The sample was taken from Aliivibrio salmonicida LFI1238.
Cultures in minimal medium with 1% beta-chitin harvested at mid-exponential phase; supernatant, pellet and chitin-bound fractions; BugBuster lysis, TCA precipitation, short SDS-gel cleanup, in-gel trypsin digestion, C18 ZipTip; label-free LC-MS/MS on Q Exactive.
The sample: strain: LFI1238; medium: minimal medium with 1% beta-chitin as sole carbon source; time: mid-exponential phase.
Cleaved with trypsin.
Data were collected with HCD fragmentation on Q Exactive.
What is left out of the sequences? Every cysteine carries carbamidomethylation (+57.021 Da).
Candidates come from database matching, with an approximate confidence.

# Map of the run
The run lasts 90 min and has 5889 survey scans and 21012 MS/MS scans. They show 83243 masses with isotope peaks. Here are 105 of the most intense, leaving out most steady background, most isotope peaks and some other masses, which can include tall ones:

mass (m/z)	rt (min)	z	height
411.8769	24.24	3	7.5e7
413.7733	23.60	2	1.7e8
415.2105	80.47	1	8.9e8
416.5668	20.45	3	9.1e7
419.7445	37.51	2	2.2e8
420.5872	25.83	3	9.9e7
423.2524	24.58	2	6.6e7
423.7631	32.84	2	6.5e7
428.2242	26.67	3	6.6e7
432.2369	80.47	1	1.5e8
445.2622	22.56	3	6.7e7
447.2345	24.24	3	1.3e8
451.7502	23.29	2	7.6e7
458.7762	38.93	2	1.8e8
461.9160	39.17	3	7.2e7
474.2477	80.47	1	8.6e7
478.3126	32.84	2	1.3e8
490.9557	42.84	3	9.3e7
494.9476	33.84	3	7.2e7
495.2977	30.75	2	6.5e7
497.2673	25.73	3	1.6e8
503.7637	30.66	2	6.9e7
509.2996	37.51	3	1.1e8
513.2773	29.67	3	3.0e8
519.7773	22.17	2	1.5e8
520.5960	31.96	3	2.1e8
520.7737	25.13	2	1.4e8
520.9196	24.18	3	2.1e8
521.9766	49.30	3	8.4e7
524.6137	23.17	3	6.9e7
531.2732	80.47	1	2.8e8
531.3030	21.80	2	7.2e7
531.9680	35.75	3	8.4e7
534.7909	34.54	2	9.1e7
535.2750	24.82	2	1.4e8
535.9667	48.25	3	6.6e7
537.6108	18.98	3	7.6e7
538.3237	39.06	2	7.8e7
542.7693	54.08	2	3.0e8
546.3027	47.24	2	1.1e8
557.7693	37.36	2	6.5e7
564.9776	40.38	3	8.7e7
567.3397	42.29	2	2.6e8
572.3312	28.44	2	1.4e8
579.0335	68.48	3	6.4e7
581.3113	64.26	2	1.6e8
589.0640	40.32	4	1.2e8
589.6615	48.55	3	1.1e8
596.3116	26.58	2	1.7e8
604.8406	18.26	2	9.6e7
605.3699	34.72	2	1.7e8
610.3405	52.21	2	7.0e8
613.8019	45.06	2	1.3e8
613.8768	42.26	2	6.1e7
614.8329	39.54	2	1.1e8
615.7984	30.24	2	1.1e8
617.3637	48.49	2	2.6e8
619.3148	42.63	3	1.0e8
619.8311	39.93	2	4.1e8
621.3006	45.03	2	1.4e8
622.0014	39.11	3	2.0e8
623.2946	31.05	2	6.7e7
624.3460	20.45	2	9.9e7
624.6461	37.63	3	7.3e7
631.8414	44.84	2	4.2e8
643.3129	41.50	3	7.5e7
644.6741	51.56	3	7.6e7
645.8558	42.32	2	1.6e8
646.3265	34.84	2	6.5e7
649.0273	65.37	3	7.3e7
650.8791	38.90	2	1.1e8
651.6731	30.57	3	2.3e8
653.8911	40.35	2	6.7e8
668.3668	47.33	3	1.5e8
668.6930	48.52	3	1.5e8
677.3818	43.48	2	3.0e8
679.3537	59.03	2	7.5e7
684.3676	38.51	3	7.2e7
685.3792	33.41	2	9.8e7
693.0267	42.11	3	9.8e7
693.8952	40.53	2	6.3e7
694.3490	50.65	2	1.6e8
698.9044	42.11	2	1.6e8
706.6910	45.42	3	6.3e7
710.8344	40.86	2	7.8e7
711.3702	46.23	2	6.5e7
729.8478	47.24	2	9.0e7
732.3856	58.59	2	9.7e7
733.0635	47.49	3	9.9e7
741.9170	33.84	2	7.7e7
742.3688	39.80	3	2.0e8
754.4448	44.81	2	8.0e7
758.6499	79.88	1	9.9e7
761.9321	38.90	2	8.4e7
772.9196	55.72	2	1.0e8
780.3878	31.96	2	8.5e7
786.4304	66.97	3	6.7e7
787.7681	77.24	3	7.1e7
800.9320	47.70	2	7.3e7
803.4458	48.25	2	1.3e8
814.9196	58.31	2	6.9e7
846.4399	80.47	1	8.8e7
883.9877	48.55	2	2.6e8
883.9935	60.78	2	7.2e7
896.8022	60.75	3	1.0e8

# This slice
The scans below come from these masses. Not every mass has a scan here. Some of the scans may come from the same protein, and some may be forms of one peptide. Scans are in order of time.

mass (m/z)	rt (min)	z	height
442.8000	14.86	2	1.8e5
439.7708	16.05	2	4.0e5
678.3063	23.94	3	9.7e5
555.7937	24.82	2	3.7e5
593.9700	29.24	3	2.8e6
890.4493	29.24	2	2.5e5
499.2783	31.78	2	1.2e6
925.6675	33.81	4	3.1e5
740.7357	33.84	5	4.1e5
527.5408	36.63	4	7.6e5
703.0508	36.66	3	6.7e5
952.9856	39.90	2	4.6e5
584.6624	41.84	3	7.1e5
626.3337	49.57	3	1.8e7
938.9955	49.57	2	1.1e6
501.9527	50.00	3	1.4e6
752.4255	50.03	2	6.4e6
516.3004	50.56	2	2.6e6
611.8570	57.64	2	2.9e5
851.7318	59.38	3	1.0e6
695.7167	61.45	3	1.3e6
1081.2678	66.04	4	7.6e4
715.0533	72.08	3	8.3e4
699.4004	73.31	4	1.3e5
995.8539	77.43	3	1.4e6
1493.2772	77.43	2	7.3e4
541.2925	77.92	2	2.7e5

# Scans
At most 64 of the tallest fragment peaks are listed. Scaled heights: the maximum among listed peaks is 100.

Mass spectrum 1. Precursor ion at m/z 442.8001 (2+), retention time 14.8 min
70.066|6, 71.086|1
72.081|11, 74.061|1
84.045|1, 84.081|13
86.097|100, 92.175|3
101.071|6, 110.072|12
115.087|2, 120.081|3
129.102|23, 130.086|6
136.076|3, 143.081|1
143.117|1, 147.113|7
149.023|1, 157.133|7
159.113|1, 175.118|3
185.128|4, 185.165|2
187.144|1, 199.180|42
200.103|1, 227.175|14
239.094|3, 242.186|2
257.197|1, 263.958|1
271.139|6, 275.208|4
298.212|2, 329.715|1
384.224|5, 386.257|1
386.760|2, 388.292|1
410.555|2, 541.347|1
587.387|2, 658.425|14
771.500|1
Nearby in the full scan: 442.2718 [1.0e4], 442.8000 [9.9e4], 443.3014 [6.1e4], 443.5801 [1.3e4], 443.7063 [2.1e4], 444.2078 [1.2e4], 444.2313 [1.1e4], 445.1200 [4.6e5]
Ion assignments:
84.045 imm Q-NH3
84.081 imm K-NH3
86.097 imm L/I
101.071 imm Q
115.087 int(AA-CO)
129.102 y1-H2O+
130.086 y1-NH3+
143.081 int(AA)
147.113 y1+
157.133 int(LA-CO)
185.128 int(LA)
199.180 a2+
200.103 int(AQ)
227.175 b2+
242.186 int(LK)
257.197 y2-H2O+
271.139 int(AAQ)
275.208 y2+
298.212 b3+
329.715 y6++
384.224 int(LAAQ)
386.257 y7++
388.292 y3+
587.387 y5+
658.425 y6+
771.500 y7+
Best candidate: LLAAQLKK
P(correct): 0.99

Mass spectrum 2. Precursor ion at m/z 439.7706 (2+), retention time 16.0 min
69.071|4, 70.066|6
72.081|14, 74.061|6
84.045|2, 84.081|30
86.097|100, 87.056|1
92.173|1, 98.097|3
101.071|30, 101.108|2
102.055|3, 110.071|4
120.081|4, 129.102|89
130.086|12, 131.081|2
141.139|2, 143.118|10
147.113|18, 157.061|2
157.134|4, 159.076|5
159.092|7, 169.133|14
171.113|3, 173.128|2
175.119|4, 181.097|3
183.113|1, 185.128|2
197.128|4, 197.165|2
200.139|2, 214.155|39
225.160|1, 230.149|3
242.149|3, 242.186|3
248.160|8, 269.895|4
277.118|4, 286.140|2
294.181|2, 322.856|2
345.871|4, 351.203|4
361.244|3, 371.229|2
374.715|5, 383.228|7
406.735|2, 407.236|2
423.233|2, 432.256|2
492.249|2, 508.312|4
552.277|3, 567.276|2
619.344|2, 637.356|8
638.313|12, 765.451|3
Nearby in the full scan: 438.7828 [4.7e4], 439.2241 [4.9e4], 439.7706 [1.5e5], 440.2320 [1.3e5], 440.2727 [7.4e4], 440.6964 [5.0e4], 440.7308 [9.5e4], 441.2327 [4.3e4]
Ion assignments:
74.061 imm T
84.045 imm E-H2O
84.081 imm K-NH3
86.097 imm L/I
101.108 imm K
102.055 imm E
120.081 imm F
129.102 y1-H2O+
130.086 y1-NH3+
147.113 y1+
225.160 b2-NH3+
230.149 y2-H2O+
242.186 b2+
248.160 y2+
361.244 y3+
371.229 b3+
374.715 y6-NH3++
383.228 y6++
508.312 y4+
619.344 y5-H2O+
637.356 y5+
765.451 y6+
Best candidate: IKEFLTK
P(correct): 0.99

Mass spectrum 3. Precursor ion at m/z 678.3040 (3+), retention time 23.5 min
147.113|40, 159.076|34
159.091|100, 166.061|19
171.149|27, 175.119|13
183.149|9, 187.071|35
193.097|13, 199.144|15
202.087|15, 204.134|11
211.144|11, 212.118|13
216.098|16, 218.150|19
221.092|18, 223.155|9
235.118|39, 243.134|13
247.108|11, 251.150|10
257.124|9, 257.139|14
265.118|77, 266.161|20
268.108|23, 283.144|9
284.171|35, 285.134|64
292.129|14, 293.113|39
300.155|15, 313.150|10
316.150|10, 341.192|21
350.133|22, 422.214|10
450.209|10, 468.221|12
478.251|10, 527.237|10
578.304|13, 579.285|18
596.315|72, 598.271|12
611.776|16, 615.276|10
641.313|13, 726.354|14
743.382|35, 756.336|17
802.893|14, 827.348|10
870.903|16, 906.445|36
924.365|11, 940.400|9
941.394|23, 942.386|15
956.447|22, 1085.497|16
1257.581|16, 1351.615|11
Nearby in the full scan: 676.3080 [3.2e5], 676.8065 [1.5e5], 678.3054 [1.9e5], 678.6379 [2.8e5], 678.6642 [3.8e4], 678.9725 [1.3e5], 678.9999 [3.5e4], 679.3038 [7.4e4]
Ion assignments:
147.113 y1+
218.150 y2+
265.118 a2+
292.129 int(GYA)
293.113 b2+
350.133 b3+
611.776 y11++
870.903 y17++
956.447 y9+
1085.497 y10+
Best candidate: YEGYAVGAHEGYAGFNEAK
P(correct): 0.90
Probable second peptide in the scan: DALEPHISAETLDYHHGK (3+, m/z 678.33): b2+ 187.071, y2+ 204.134, b3+ 300.155, y3+ 341.192, y4+ 478.251, y5+ 641.313, y11+ 1257.581

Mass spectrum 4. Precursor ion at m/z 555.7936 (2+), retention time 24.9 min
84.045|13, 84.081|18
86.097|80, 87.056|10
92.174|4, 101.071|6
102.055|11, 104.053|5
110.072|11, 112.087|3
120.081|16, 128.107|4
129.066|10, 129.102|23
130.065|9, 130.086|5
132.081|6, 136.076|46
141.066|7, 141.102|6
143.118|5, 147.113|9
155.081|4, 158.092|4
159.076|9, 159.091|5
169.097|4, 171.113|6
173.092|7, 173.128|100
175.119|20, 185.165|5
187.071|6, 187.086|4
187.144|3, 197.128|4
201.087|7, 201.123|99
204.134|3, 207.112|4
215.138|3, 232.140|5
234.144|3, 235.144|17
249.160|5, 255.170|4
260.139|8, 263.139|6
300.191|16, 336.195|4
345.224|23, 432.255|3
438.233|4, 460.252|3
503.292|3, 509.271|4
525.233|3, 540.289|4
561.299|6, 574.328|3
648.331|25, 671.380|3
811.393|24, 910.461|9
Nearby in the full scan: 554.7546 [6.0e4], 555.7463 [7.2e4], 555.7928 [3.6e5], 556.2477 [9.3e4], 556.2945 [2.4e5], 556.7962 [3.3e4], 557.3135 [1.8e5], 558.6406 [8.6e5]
Ion assignments:
86.097 imm L/I
112.087 imm R-NH3
136.076 imm Y
143.118 int(IG-CO)
158.092 y1-NH3+
171.113 int(IG)
173.128 a2+
175.119 y1+
201.123 b2+
232.140 y2+
235.144 int(VY-CO)
263.139 int(VY)
300.191 b3+
345.224 y3+
460.252 y4+
561.299 y5+
648.331 y6+
811.393 y7+
910.461 y8+
Best candidate: SLVYSTDIGR
P(correct): 0.99

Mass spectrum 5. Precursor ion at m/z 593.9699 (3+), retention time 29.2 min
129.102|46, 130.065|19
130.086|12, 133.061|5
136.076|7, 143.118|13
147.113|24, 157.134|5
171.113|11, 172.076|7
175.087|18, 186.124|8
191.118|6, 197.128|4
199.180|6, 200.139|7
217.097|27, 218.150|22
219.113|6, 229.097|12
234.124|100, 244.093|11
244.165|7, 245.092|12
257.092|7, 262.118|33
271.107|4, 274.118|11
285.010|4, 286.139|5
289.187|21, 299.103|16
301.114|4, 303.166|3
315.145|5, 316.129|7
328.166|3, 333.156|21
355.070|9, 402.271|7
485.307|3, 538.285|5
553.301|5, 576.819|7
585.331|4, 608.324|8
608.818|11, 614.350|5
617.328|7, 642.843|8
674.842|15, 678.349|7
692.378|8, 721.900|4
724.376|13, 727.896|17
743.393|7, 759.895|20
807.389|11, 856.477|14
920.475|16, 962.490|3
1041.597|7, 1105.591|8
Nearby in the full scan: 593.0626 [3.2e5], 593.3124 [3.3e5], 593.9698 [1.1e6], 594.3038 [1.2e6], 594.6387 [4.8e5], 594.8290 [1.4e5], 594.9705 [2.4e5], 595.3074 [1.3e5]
Ion assignments:
129.102 y1-H2O+
130.086 y1-NH3+
143.118 int(AV-CO)
147.113 y1+
171.113 int(AV)
186.124 int(GK)
191.118 int(FA-CO)
200.139 y2-H2O+
218.150 y2+
219.113 int(FA)
234.124 a2+
244.093 int(DQ)
245.092 b2-NH3+
262.118 b2+
286.139 int(AVD)
289.187 y3+
301.114 int(DQG)
315.145 b3-H2O+
316.129 b3-NH3+
333.156 b3+
402.271 y4+
485.307 y5-CH4SO+
553.301 y10++
585.331 y11-CH4SO++
608.324 y11-H2O++
608.818 y11-NH3++
614.350 y6-CH4SO+
617.328 y11++
642.843 y12-CH4SO++
674.842 y12++
678.349 y6+
692.378 y13-CH4SO++
724.376 y13++
727.896 y14-CH4SO++
743.393 y7-CH4SO+
759.895 y14++
807.389 y7+
856.477 y8-CH4SO+
920.475 y8+
1041.597 y10-CH4SO+
1105.591 y10+
Best candidate: NFAVDQGKLEEM(ox)IAAK
P(correct): 0.99

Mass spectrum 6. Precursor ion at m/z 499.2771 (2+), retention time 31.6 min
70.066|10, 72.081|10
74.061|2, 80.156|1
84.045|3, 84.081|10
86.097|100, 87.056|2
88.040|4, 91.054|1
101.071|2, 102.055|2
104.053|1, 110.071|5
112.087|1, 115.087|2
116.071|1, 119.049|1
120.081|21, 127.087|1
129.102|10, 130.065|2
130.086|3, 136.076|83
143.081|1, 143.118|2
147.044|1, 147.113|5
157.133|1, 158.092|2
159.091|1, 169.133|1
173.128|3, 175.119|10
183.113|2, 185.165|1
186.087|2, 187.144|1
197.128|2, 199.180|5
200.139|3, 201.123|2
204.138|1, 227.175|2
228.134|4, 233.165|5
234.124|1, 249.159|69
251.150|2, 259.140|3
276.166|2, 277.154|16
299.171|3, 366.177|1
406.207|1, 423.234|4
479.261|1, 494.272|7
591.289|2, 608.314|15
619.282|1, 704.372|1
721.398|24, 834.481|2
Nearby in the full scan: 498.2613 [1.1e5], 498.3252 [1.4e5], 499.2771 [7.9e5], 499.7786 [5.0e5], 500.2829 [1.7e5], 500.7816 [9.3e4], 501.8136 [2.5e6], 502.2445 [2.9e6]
Ion assignments:
74.061 imm T
86.097 imm L/I
87.056 imm N
112.087 imm R-NH3
120.081 imm F
136.076 imm Y
158.092 y1-NH3+
175.119 y1+
186.087 int(NA)
199.180 int(II-CO)
200.139 int(IN-CO)
227.175 int(II)
228.134 int(IN)
249.159 a2+
276.166 y2+
277.154 b2+
299.171 int(INA)
406.207 y3-NH3+
423.234 y3+
494.272 y4+
591.289 y5-NH3+
608.314 y5+
704.372 b6-H2O+
721.398 y6+
834.481 y7+
Best candidate: YIINAFTR
P(correct): 0.99

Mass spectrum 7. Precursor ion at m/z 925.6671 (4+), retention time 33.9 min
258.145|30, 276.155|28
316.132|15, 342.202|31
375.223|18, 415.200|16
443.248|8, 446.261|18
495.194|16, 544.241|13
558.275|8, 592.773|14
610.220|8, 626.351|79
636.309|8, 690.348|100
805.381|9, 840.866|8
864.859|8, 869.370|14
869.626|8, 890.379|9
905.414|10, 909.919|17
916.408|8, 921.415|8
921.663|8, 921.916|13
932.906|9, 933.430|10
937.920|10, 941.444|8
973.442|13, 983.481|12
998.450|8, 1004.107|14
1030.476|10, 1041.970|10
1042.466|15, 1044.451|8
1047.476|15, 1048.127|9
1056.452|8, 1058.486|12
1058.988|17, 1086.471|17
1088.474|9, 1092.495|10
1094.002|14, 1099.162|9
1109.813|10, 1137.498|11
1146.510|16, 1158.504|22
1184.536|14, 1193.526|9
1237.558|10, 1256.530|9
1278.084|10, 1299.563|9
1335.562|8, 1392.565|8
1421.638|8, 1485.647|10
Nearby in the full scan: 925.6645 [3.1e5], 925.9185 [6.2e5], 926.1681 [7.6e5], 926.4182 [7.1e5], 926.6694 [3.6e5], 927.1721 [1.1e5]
Ion assignments:
258.145 y2-H2O+
276.155 y2+
316.132 int(PM(ox)A)
342.202 b3+
375.223 y3+
415.200 int(LWD)
443.248 b4+
446.261 y4+
495.194 int(DHNQ)
544.241 int(PM(ox)AVE)
558.275 b5+
592.773 y10++
626.351 y6-CH4SO+
690.348 y6+
805.381 y7+
916.408 y8-NH3+
921.415 precursor-NH3++++
921.663 precursor-NH3++++ isotope
921.916 precursor-NH3++++ 2nd isotope
933.430 y8+
937.920 y15++
941.444 y16-CH4SO++
973.442 y16++
983.481 y9-CH4SO+
1004.107 b26+++
1041.970 y17++
1042.466 b19-H2O++
1047.476 y9+
1048.127 y27+++
1086.471 y28+++
1092.495 y18++
1146.510 b10+
1158.504 y30+++
1184.536 y10+
1193.526 y20++
1299.563 y11+
1421.638 y12-CH4SO+
1485.647 y12+
Best candidate: LIDTN(deam)GNKECPAAMTHAEFLWDHNQDPM(ox)AVEK
P(correct): 0.90
Other contenders: LIDTNGN(deam)KECPAAMTHAEFLWDHNQDPM(ox)AVEK 0.05

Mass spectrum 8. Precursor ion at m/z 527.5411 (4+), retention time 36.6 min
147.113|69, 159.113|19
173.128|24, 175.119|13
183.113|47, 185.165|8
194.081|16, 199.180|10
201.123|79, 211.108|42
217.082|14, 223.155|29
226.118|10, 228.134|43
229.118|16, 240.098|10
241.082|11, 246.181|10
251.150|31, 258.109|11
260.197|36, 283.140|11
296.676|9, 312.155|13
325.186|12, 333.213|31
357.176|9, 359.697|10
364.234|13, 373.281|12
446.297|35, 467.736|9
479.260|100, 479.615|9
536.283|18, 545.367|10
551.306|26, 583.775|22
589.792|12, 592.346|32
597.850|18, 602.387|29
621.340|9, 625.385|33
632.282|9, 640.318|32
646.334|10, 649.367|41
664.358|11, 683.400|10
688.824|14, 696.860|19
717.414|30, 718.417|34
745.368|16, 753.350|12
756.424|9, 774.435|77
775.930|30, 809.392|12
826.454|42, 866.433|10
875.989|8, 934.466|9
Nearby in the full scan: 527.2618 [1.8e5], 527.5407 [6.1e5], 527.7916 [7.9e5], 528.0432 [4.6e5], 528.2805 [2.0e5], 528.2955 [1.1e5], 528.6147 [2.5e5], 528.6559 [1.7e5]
Ion assignments:
147.113 y1+
211.108 b2-NH3+
228.134 b2+
260.197 y2+
357.176 b3+
373.281 y3+
551.306 y14+++
625.385 y10++
718.417 y12++
775.930 y13++
826.454 y14++
875.989 y15++
Best candidate: VQEVTDADHVERELLLIK
P(correct): 0.99

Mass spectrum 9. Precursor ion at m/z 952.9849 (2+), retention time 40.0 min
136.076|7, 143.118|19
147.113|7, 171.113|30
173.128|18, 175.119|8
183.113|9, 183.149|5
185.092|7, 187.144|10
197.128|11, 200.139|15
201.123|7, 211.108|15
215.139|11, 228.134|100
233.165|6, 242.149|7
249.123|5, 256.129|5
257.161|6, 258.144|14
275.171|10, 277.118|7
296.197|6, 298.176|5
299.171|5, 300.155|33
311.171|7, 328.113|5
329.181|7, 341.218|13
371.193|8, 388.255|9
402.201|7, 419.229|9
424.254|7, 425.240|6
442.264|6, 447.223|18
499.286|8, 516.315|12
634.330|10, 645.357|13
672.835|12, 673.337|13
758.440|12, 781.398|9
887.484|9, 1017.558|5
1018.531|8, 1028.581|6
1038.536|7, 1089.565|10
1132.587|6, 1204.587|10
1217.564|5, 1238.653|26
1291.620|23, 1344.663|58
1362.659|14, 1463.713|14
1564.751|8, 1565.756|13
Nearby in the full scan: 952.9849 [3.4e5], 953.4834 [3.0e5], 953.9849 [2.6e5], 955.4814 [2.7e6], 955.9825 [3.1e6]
Ion assignments:
147.113 y1+
187.144 int(IT-CO)
197.128 int(IT-H2O)
200.139 a2+
211.108 b2-NH3+
215.139 int(IT)
228.134 b2+
242.149 int(QI)
257.161 y2-H2O+
258.144 y2-NH3+
275.171 y2+
311.171 int(NIT-H2O)
329.181 int(NIT)
341.218 b3+
371.193 int(LEQ)
388.255 y3+
424.254 b4-H2O+
425.240 b4-NH3+
442.264 b4+
499.286 y4-NH3+
516.315 y4+
645.357 y5+
758.440 y6+
887.484 y7+
1018.531 y8+
1089.565 y9+
1204.587 y10+
1291.620 y11+
1362.659 y12+
1463.713 y13+
1564.751 y14+
1565.756 y14+ isotope
Best candidate: LNITTASDAMELEQIQK
P(correct): 0.99

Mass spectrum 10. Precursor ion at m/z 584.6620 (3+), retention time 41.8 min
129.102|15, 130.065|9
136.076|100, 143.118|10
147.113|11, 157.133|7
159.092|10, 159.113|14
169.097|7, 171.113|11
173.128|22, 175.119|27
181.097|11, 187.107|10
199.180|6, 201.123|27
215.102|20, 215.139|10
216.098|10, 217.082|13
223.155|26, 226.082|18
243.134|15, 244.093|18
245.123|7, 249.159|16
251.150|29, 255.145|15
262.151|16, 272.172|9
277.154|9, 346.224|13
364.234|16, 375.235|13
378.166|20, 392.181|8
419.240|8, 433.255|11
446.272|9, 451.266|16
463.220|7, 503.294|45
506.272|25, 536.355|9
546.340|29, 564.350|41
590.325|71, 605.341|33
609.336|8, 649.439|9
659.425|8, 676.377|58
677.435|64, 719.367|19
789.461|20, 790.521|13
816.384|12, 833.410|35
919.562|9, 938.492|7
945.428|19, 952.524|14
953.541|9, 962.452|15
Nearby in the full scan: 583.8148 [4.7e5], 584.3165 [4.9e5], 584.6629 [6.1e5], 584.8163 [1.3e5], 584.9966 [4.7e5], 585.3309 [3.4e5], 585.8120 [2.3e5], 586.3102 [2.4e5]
Ion assignments:
173.128 int(IS-CO)
175.119 y1+
201.123 int(IS)
215.139 int(LE-CO)
216.098 int(SGA)
217.082 int(ES)
223.155 a2+
226.082 int(EN-H2O)
243.134 int(LE)
244.093 int(EN)
245.123 y2-NH3+
251.150 b2+
262.151 y2+
346.224 b3-H2O+
364.234 b3+
375.235 y3+
433.255 b4-H2O+
446.272 y4+
451.266 b4+
503.294 y5+
536.355 a5+
546.340 b5-H2O+
564.350 b5+
590.325 y6+
649.439 a6+
659.425 b6-H2O+
677.435 b6+
719.367 y7+
790.521 b7+
816.384 y8-NH3+
833.410 y8+
919.562 b8+
945.428 y9-NH3+
962.452 y9+
Best candidate: HIISLLLENESGALSR
P(correct): 0.99
Probable second peptide in the scan: VDYLAVSFPR (2+, m/z 583.81): b2+ 215.102, y2+ 272.172, b3+ 378.166, y3+ 419.240, y4+ 506.272, y5+ 605.341, y6+ 676.377, y7+ 789.461, y8+ 952.524

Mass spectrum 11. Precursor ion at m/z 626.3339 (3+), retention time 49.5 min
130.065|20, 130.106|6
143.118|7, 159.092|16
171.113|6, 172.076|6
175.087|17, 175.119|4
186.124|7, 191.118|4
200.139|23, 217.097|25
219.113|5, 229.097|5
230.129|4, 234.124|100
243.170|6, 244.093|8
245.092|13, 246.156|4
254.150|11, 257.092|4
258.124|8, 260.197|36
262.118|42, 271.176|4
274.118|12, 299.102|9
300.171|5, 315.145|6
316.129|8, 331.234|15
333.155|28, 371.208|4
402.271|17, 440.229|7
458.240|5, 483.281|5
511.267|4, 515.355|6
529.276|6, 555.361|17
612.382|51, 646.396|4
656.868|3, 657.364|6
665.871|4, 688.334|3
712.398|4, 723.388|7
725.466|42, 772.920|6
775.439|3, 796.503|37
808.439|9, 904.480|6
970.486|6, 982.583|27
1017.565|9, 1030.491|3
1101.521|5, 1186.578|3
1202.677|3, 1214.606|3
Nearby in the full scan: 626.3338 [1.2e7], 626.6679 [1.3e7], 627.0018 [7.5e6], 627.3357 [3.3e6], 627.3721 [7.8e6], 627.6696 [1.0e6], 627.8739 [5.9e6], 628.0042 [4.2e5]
Compared with scan 5, this peptide measures about 97.09 Da heavier. Shared peaks include scan 5's b2+ and b3+. Moved by the same mass, divided by the ion's charge: that scan's y6+ to 775.439 (y7+ here), y7+ to 904.480 (y8+ here), y8+ to 1017.565 (y9+ here), y10+ to 1202.677 (y11+ here), y11++ to 665.871 (y12++ here).
Ion assignments:
143.118 int(AV-CO)
171.113 int(AV)
186.124 int(GK)
191.118 int(FA-CO)
200.139 int(AK)
219.113 int(FA)
234.124 a2+
243.170 y2-NH3+
244.093 int(DQ)
245.092 b2-NH3+
260.197 y2+
262.118 b2+
271.176 int(AAK)
315.145 b3-H2O+
316.129 b3-NH3+
331.234 y3+
333.155 b3+
402.271 y4+
515.355 y5+
646.396 y6+
656.868 y12-H2O++
657.364 y12-NH3++
665.871 y12++
723.388 y13++
772.920 y14++
775.439 y7+
808.439 y15++
904.480 y8+
1017.565 y9+
1202.677 y11+
Best candidate: NFAVDQGKLEEMIAAKL
P(correct): 0.99

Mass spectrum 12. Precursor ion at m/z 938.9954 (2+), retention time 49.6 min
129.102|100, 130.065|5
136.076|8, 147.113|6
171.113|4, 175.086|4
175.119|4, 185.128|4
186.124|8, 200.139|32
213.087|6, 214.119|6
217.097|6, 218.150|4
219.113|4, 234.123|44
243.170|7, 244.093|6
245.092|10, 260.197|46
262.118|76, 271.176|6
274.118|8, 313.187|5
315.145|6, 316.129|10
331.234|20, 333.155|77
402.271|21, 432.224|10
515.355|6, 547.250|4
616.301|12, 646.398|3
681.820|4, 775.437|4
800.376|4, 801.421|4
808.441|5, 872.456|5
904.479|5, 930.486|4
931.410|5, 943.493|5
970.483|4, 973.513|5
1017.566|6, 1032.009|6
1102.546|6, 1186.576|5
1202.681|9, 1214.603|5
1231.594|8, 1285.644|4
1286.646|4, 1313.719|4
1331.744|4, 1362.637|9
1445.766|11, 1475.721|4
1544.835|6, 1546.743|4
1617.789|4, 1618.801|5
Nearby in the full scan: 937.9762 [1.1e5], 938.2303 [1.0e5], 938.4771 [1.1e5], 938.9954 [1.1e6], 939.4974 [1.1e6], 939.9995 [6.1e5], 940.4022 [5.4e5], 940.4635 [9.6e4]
Same neutral mass as scan 11, in a different charge state and at about the same time. The peaks in common include scan 11's y4+, y5+, y6+, y7+, y8+, y9+, y11+ and y15++.
Ion assignments:
171.113 int(AV)
185.128 int(IA)
186.124 int(GK)
200.139 int(AK)
219.113 int(FA)
234.123 a2+
243.170 y2-NH3+
244.093 int(DQ)
245.092 b2-NH3+
260.197 y2+
262.118 b2+
271.176 int(AAK)
315.145 b3-H2O+
316.129 b3-NH3+
331.234 y3+
333.155 b3+
402.271 y4+
432.224 b4+
515.355 y5+
547.250 b5+
616.301 b11++
646.398 y6+
681.820 b12++
775.437 y7+
808.441 y15++
904.479 y8+
930.486 precursor-NH3++
973.513 b9+
1017.566 y9+
1102.546 b10+
1202.681 y11+
1231.594 b11+
1313.719 y12-NH3+
1362.637 b12+
1445.766 y13+
1475.721 b13+
1544.835 y14+
1546.743 b14+
1617.789 b15+
1618.801 b15+ isotope
Best candidate: NFAVDQGKLEEMIAAKL
P(correct): 0.99

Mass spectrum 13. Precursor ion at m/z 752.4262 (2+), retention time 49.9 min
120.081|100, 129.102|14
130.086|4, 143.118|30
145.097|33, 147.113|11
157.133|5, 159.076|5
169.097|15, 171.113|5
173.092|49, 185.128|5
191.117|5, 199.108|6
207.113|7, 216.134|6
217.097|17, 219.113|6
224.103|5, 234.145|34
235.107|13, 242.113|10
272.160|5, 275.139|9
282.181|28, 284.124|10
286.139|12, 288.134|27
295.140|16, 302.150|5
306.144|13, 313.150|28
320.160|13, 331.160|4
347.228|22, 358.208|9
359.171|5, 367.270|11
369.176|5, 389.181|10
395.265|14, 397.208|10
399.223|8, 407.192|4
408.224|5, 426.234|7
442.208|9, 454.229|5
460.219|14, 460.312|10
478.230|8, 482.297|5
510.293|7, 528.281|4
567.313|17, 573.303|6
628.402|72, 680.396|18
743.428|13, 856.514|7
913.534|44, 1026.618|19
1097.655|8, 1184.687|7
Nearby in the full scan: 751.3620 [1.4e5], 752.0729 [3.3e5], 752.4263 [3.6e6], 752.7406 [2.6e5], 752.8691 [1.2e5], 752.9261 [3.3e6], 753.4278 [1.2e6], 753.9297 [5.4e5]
Ion assignments:
120.081 imm F
129.102 y1-H2O+
130.086 y1-NH3+
143.118 int(LG-CO)
145.097 a2+
147.113 y1+
157.133 int(AL-CO)
159.076 int(SA)
169.097 int(PA)
171.113 int(LG)
173.092 b2+
185.128 int(AL)
191.117 int(AF-CO)
207.113 int(FS-CO)
216.134 y2-H2O+
217.097 int(FS-H2O)
219.113 int(AF)
234.145 y2+
235.107 int(FS)
272.160 int(SAL)
282.181 int(PAL)
284.124 int(DPA)
286.139 int(GLD)
288.134 int(AFS-H2O)
302.150 b3-H2O+
306.144 int(AFS)
320.160 b3+
347.228 y3+
389.181 b4-H2O+
395.265 int(PALI)
397.208 int(LDPA)
399.223 int(LGLD)
407.192 b4+
460.219 b5-H2O+
460.312 y4+
478.230 b5+
482.297 int(PALIS)
573.303 b6-H2O+
628.402 y6+
743.428 y7+
856.514 y8+
913.534 y9+
1026.618 y10+
1097.655 y11+
1184.687 y12+
Best candidate: TAFSALGLDPALISK
P(correct): 0.99

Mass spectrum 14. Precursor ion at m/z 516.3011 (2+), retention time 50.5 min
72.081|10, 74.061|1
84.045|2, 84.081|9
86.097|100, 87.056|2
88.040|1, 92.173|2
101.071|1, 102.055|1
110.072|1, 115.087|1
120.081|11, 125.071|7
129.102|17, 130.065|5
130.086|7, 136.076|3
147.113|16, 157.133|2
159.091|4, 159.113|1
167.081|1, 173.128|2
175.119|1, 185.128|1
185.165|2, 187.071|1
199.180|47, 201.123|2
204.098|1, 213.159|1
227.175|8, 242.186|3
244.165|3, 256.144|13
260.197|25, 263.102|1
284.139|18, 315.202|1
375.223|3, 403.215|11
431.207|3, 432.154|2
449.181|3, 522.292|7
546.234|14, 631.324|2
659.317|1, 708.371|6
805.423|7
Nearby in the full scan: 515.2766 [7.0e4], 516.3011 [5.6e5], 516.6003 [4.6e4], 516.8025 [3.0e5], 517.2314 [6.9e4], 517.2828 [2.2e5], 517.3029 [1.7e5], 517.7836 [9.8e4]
Ion assignments:
84.081 imm K-NH3
86.097 imm L/I
88.040 imm D
120.081 imm F
129.102 y1-H2O+
130.086 y1-NH3+
147.113 y1+
159.091 imm W
199.180 a2+
227.175 b2+
242.186 y2-H2O+
256.144 int(PW-CO)
260.197 y2+
263.102 int(FD)
284.139 int(PW)
375.223 y3+
403.215 y6++
431.207 int(PWF)
449.181 int(WFD)
522.292 y4+
546.234 int(PWFD)
659.317 int(PWFDL)
708.371 y5+
805.423 y6+
Best candidate: LIPWFDLK
P(correct): 0.99

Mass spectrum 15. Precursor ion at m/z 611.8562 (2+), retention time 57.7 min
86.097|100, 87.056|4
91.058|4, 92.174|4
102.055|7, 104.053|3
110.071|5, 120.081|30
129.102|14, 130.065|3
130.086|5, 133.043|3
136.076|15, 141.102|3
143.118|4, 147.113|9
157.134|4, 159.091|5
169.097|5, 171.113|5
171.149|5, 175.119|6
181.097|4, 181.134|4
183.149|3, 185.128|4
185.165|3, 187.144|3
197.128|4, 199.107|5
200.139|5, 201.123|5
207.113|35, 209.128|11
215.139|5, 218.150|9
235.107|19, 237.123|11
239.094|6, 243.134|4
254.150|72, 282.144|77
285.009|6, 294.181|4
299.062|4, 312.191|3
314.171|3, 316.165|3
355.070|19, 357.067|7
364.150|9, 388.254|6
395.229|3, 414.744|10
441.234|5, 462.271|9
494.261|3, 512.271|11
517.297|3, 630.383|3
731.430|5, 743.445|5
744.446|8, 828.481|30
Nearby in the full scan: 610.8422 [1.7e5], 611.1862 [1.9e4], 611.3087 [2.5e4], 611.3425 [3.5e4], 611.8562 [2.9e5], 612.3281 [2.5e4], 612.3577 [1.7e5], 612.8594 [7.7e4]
Ion assignments: none made
Best candidate: no confident match

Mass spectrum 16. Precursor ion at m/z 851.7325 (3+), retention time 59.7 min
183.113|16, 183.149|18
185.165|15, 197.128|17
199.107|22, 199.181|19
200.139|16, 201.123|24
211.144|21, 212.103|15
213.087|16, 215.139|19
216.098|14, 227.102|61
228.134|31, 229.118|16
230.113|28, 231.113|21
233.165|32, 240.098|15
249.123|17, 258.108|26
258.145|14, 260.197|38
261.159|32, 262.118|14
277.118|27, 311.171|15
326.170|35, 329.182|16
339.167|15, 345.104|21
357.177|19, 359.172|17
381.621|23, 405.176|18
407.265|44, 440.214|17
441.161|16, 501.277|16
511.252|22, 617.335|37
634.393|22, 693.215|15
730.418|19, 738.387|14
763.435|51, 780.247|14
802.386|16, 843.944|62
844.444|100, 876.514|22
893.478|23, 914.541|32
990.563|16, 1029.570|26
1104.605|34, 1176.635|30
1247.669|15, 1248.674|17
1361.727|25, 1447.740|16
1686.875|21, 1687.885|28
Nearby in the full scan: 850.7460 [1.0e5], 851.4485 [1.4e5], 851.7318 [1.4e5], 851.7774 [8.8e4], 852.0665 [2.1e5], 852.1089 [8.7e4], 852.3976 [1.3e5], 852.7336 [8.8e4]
Ion assignments: none made
Best candidate: unidentified

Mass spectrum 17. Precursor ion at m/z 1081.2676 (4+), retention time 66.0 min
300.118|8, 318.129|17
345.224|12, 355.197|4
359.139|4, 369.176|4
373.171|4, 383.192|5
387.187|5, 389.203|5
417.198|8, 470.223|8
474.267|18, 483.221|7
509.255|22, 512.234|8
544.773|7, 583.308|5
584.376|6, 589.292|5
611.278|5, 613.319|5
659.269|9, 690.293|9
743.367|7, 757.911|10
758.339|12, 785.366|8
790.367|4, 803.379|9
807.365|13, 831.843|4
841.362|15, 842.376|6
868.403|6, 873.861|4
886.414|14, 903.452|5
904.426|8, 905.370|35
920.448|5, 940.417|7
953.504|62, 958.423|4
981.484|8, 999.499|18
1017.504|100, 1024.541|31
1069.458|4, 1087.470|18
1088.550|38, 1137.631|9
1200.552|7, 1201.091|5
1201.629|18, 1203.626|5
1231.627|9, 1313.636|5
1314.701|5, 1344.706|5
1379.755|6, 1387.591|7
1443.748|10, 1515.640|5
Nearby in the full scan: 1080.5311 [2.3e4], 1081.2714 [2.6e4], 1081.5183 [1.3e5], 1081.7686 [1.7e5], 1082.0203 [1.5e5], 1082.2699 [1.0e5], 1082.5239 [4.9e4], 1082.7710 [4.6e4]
Ion assignments:
345.224 y3+
474.267 y4+
758.339 b14++
868.403 b16-H2O++
904.426 b17-NH3++
1200.552 b21++
1313.636 b12+
Best candidate: LIDTNGNKECPAAMTHAEFLWDHNQDPMAVEKLAEGIR
P(correct): 0.60

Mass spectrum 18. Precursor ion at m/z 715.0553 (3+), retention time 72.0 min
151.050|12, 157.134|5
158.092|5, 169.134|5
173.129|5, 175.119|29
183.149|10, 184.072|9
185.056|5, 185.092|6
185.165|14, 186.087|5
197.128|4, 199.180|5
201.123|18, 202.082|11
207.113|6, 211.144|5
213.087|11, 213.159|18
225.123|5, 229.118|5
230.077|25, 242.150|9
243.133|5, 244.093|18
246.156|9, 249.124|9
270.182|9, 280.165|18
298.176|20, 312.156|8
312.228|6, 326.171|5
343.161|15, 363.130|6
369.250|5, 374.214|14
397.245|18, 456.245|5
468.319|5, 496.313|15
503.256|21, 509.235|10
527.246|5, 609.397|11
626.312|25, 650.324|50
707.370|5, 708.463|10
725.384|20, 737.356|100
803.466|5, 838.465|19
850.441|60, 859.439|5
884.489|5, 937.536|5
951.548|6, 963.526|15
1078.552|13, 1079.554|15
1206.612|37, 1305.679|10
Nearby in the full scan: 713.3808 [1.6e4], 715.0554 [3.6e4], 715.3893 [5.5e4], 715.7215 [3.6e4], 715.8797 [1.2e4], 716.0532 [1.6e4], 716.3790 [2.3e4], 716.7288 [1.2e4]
Ion assignments:
158.092 y1-NH3+
173.129 int(SL-CO)
175.119 y1+
185.092 int(PS)
185.165 int(LV-CO)
201.123 int(SL)
202.082 a2+
213.087 int(DP)
213.159 int(LV)
229.118 int(DL)
230.077 b2+
244.093 int(GAD)
246.156 y2+
270.182 int(LVG)
280.165 int(PSL-H2O)
298.176 int(PSL)
312.228 int(LVV)
343.161 int(VGAD)
369.250 int(VLVG)
374.214 y3+
397.245 int(PSLV)
496.313 int(PSLVV)
503.256 y4+
509.235 b5-H2O+
527.246 b5+
609.397 int(PSLVVL)
626.312 b6+
650.324 y5+
707.370 b7-H2O+
725.384 b7+
737.356 y6+
838.465 b8+
850.441 y7+
937.536 b9+
963.526 y8+
1078.552 y9+
1079.554 y9+ isotope
1206.612 y11+
1305.679 y12+
Best candidate: NDPSLVVLVGADLLSFEQAR
P(correct): 0.90

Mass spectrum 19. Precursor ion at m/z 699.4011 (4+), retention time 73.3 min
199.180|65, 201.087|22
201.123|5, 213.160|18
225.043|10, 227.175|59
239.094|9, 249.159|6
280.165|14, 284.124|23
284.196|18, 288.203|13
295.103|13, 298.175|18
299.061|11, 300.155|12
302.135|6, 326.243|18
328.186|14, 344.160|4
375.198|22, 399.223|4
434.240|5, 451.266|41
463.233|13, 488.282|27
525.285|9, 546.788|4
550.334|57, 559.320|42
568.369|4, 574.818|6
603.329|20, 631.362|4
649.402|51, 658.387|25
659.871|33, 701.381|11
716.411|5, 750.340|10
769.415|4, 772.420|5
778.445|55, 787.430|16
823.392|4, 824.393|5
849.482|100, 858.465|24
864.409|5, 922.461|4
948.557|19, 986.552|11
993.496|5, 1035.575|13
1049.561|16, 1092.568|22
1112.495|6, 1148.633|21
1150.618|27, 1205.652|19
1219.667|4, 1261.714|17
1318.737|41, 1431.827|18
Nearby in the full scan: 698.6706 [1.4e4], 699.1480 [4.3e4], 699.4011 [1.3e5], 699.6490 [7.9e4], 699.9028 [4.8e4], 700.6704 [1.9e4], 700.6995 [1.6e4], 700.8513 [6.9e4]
Ion assignments:
199.180 a2+
201.087 int(AE)
213.160 int(IV)
227.175 b2+
284.124 int(VDS-H2O)
284.196 int(IGI)
288.203 y2+
300.155 int(VAE)
302.135 int(VDS)
326.243 b3+
328.186 int(LVD)
399.223 int(VAEV)
434.240 y3-NH3+
451.266 y3+
525.285 b9++
550.334 y4+
568.369 b5+
574.818 b10++
631.362 b11++
649.402 y5+
659.871 b12++
716.411 b13++
778.445 y6+
849.482 y7+
948.557 y8+
1035.575 y9+
1049.561 b9+
1148.633 b10+
1150.618 y10+
1261.714 b11+
1318.737 b12+
1431.827 b13+
Best candidate: IIVIESEHQVIGILVDSVAEVVYLR isolated at M+1
P(correct): 0.90

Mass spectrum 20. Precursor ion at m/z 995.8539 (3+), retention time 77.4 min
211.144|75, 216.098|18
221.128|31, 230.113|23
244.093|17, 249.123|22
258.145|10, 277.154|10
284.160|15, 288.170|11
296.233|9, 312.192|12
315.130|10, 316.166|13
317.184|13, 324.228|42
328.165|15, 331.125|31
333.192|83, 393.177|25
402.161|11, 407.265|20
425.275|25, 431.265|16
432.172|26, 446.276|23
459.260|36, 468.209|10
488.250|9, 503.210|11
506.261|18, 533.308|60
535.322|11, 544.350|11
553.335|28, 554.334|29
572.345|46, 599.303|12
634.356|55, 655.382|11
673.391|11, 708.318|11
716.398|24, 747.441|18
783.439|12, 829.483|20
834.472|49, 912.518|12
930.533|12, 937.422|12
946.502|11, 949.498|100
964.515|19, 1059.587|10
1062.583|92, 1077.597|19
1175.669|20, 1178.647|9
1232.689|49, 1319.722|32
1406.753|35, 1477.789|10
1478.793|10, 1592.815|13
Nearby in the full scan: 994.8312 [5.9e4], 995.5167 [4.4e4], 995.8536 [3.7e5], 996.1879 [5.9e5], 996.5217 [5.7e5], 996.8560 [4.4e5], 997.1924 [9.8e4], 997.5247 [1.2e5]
Ion assignments:
211.144 int(PL)
216.098 int(SQ)
221.128 a2+
230.113 int(TQ)
244.093 int(QD)
249.123 b2+
258.145 int(SGL)
277.154 int(YL)
312.192 int(TPL)
315.130 int(QDA)
316.166 y2-NH3+
324.228 int(PLI)
328.165 b3-H2O+
331.125 int(SQD)
333.192 y2+
393.177 int(TQY)
402.161 int(SQDA)
425.275 int(TPLI)
431.265 a4+
432.172 int(TSQD)
446.276 y3+
459.260 b4+
488.250 int(TSLW)
506.261 int(ITQY)
533.308 y4+
544.350 a5+
553.335 int(PLITQ)
554.334 b5-H2O+
572.345 b5+
634.356 y5+
655.382 b6-H2O+
673.391 b6+
716.398 int(PLITQY)
747.441 y6+
783.439 b7-H2O+
834.472 y7+
946.502 b8-H2O+
949.498 y8+
964.515 b8+
1059.587 b9-H2O+
1062.583 y9+
1077.597 b9+
1175.669 y10+
1178.647 b10+
1232.689 y11+
1319.722 y12+
1406.753 y13+
1477.789 y14+
1478.793 y14+ isotope
1592.815 y15+
Best candidate: FTPLITQYLTSQDASSGLLDSLTSLWK
P(correct): 0.99

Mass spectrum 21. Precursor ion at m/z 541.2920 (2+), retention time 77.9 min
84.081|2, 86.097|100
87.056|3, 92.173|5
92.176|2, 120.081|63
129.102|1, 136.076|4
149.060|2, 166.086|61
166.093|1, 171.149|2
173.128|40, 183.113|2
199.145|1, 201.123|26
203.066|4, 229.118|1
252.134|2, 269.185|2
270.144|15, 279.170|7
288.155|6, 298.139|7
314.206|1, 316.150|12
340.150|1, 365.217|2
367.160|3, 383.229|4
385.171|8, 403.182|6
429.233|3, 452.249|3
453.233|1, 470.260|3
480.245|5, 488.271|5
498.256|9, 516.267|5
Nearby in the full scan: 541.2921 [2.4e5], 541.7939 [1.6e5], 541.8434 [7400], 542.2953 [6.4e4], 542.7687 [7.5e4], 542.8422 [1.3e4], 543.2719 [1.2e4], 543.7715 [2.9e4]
Ion assignments:
86.097 imm L/I
120.081 imm F
166.086 y1+
173.128 a2+
183.113 b2-H2O+
201.123 b2+
203.066 int(DS)
229.118 int(LD)
279.170 y2+
288.155 a3+
298.139 b3-H2O+
314.206 int(SII)
316.150 b3+
385.171 b4-H2O+
403.182 b4+
429.233 int(LDSI)
453.233 y4+
488.271 a5+
498.256 b5-H2O+
516.267 b5+
Best candidate: SLDSIISSLF
P(correct): 0.99

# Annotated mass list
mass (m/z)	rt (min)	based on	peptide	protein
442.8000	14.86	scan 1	LLAAQLKK	Translation initiation factor SUI1 (B6ERQ6)
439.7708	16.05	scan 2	IKEFLTK	Translation initiation factor SUI1 (B6ERQ6)
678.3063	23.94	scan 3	YEGYAVGAHEGYAGFNEAK	Major capsid protein (B6EIR9)
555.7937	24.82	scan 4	SLVYSTDIGR	Translation initiation factor SUI1 (B6ERQ6)
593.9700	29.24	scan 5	NFAVDQGKLEEM(ox)IAAK	tal
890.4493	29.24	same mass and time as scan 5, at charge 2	NFAVDQGKLEEM(ox)IAAK	tal
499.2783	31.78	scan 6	YIINAFTR	apaH
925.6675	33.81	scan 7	LIDTN(deam)GNKECPAAMTHAEFLWDHNQDPM(ox)AVEK (site uncertain)	tal
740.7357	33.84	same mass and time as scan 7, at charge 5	LIDTN(deam)GNKECPAAMTHAEFLWDHNQDPM(ox)AVEK (site uncertain)	tal
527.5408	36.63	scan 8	VQEVTDADHVERELLLIK	ilvH
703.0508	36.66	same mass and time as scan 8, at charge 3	VQEVTDADHVERELLLIK	ilvH
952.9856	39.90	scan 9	LNITTASDAMELEQIQK	ilvH
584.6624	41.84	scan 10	HIISLLLENESGALSR	ilvH
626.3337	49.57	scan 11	NFAVDQGKLEEMIAAKL	tal
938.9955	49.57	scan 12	NFAVDQGKLEEMIAAKL	tal
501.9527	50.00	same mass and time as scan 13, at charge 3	TAFSALGLDPALISK	Membrane protein (B6ELM7)
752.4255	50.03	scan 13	TAFSALGLDPALISK	Membrane protein (B6ELM7)
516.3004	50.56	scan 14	LIPWFDLK	apaH
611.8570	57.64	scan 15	unassigned	-
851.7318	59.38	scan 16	unassigned	-
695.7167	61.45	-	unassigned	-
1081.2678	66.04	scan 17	LIDTNGNKECPAAMTHAEFLWDHNQDPMAVEKLAEGIR (uncertain)	tal, if the peptide is right
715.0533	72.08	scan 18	NDPSLVVLVGADLLSFEQAR	Major capsid protein (B6EIR9)
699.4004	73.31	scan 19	IIVIESEHQVIGILVDSVAEVVYLR isolated at M+1	cheW
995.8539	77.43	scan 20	FTPLITQYLTSQDASSGLLDSLTSLWK	Membrane protein (B6ELM7)
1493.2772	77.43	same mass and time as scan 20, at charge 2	FTPLITQYLTSQDASSGLLDSLTSLWK	Membrane protein (B6ELM7)
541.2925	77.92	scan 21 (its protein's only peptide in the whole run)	SLDSIISSLF	histidine kinase (B6ER05) (rests on one peptide)

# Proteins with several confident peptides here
- Scans 1, 2 and 4: 3 peptides of Translation initiation factor SUI1 (VSAL_II0636, B6ERQ6). These scans cover residues 2-11, 57-64 and 87-93 of its 103 residues.
- Scans 3 and 18: 2 peptides of Major capsid protein (VSAL_I1028, B6EIR9). These scans cover residues 217-236 and 310-328 of its 336 residues.
- Scans 5, 7, 11 and 12: 3 peptides of Transaldolase (tal, B6ERE2). These scans cover residues 262-293 and 300-316 of its 316 residues. Scan 17 may belong here too.
- Scans 6 and 14: 2 peptides of Bis(5'-nucleosyl)-tetraphosphatase, symmetrical (apaH, B6EL47). These scans cover residues 175-182 and 211-218 of its 273 residues.
- Scans 8, 9 and 10: 3 peptides of Acetolactate synthase small subunit (ilvH, B6EM26). These scans cover residues 3-18, 46-62 and 73-90 of its 164 residues.
- Scans 13 and 20: 2 peptides of Membrane protein (VSAL_I0405, B6ELM7). These scans cover residues 116-157 of its 157 residues.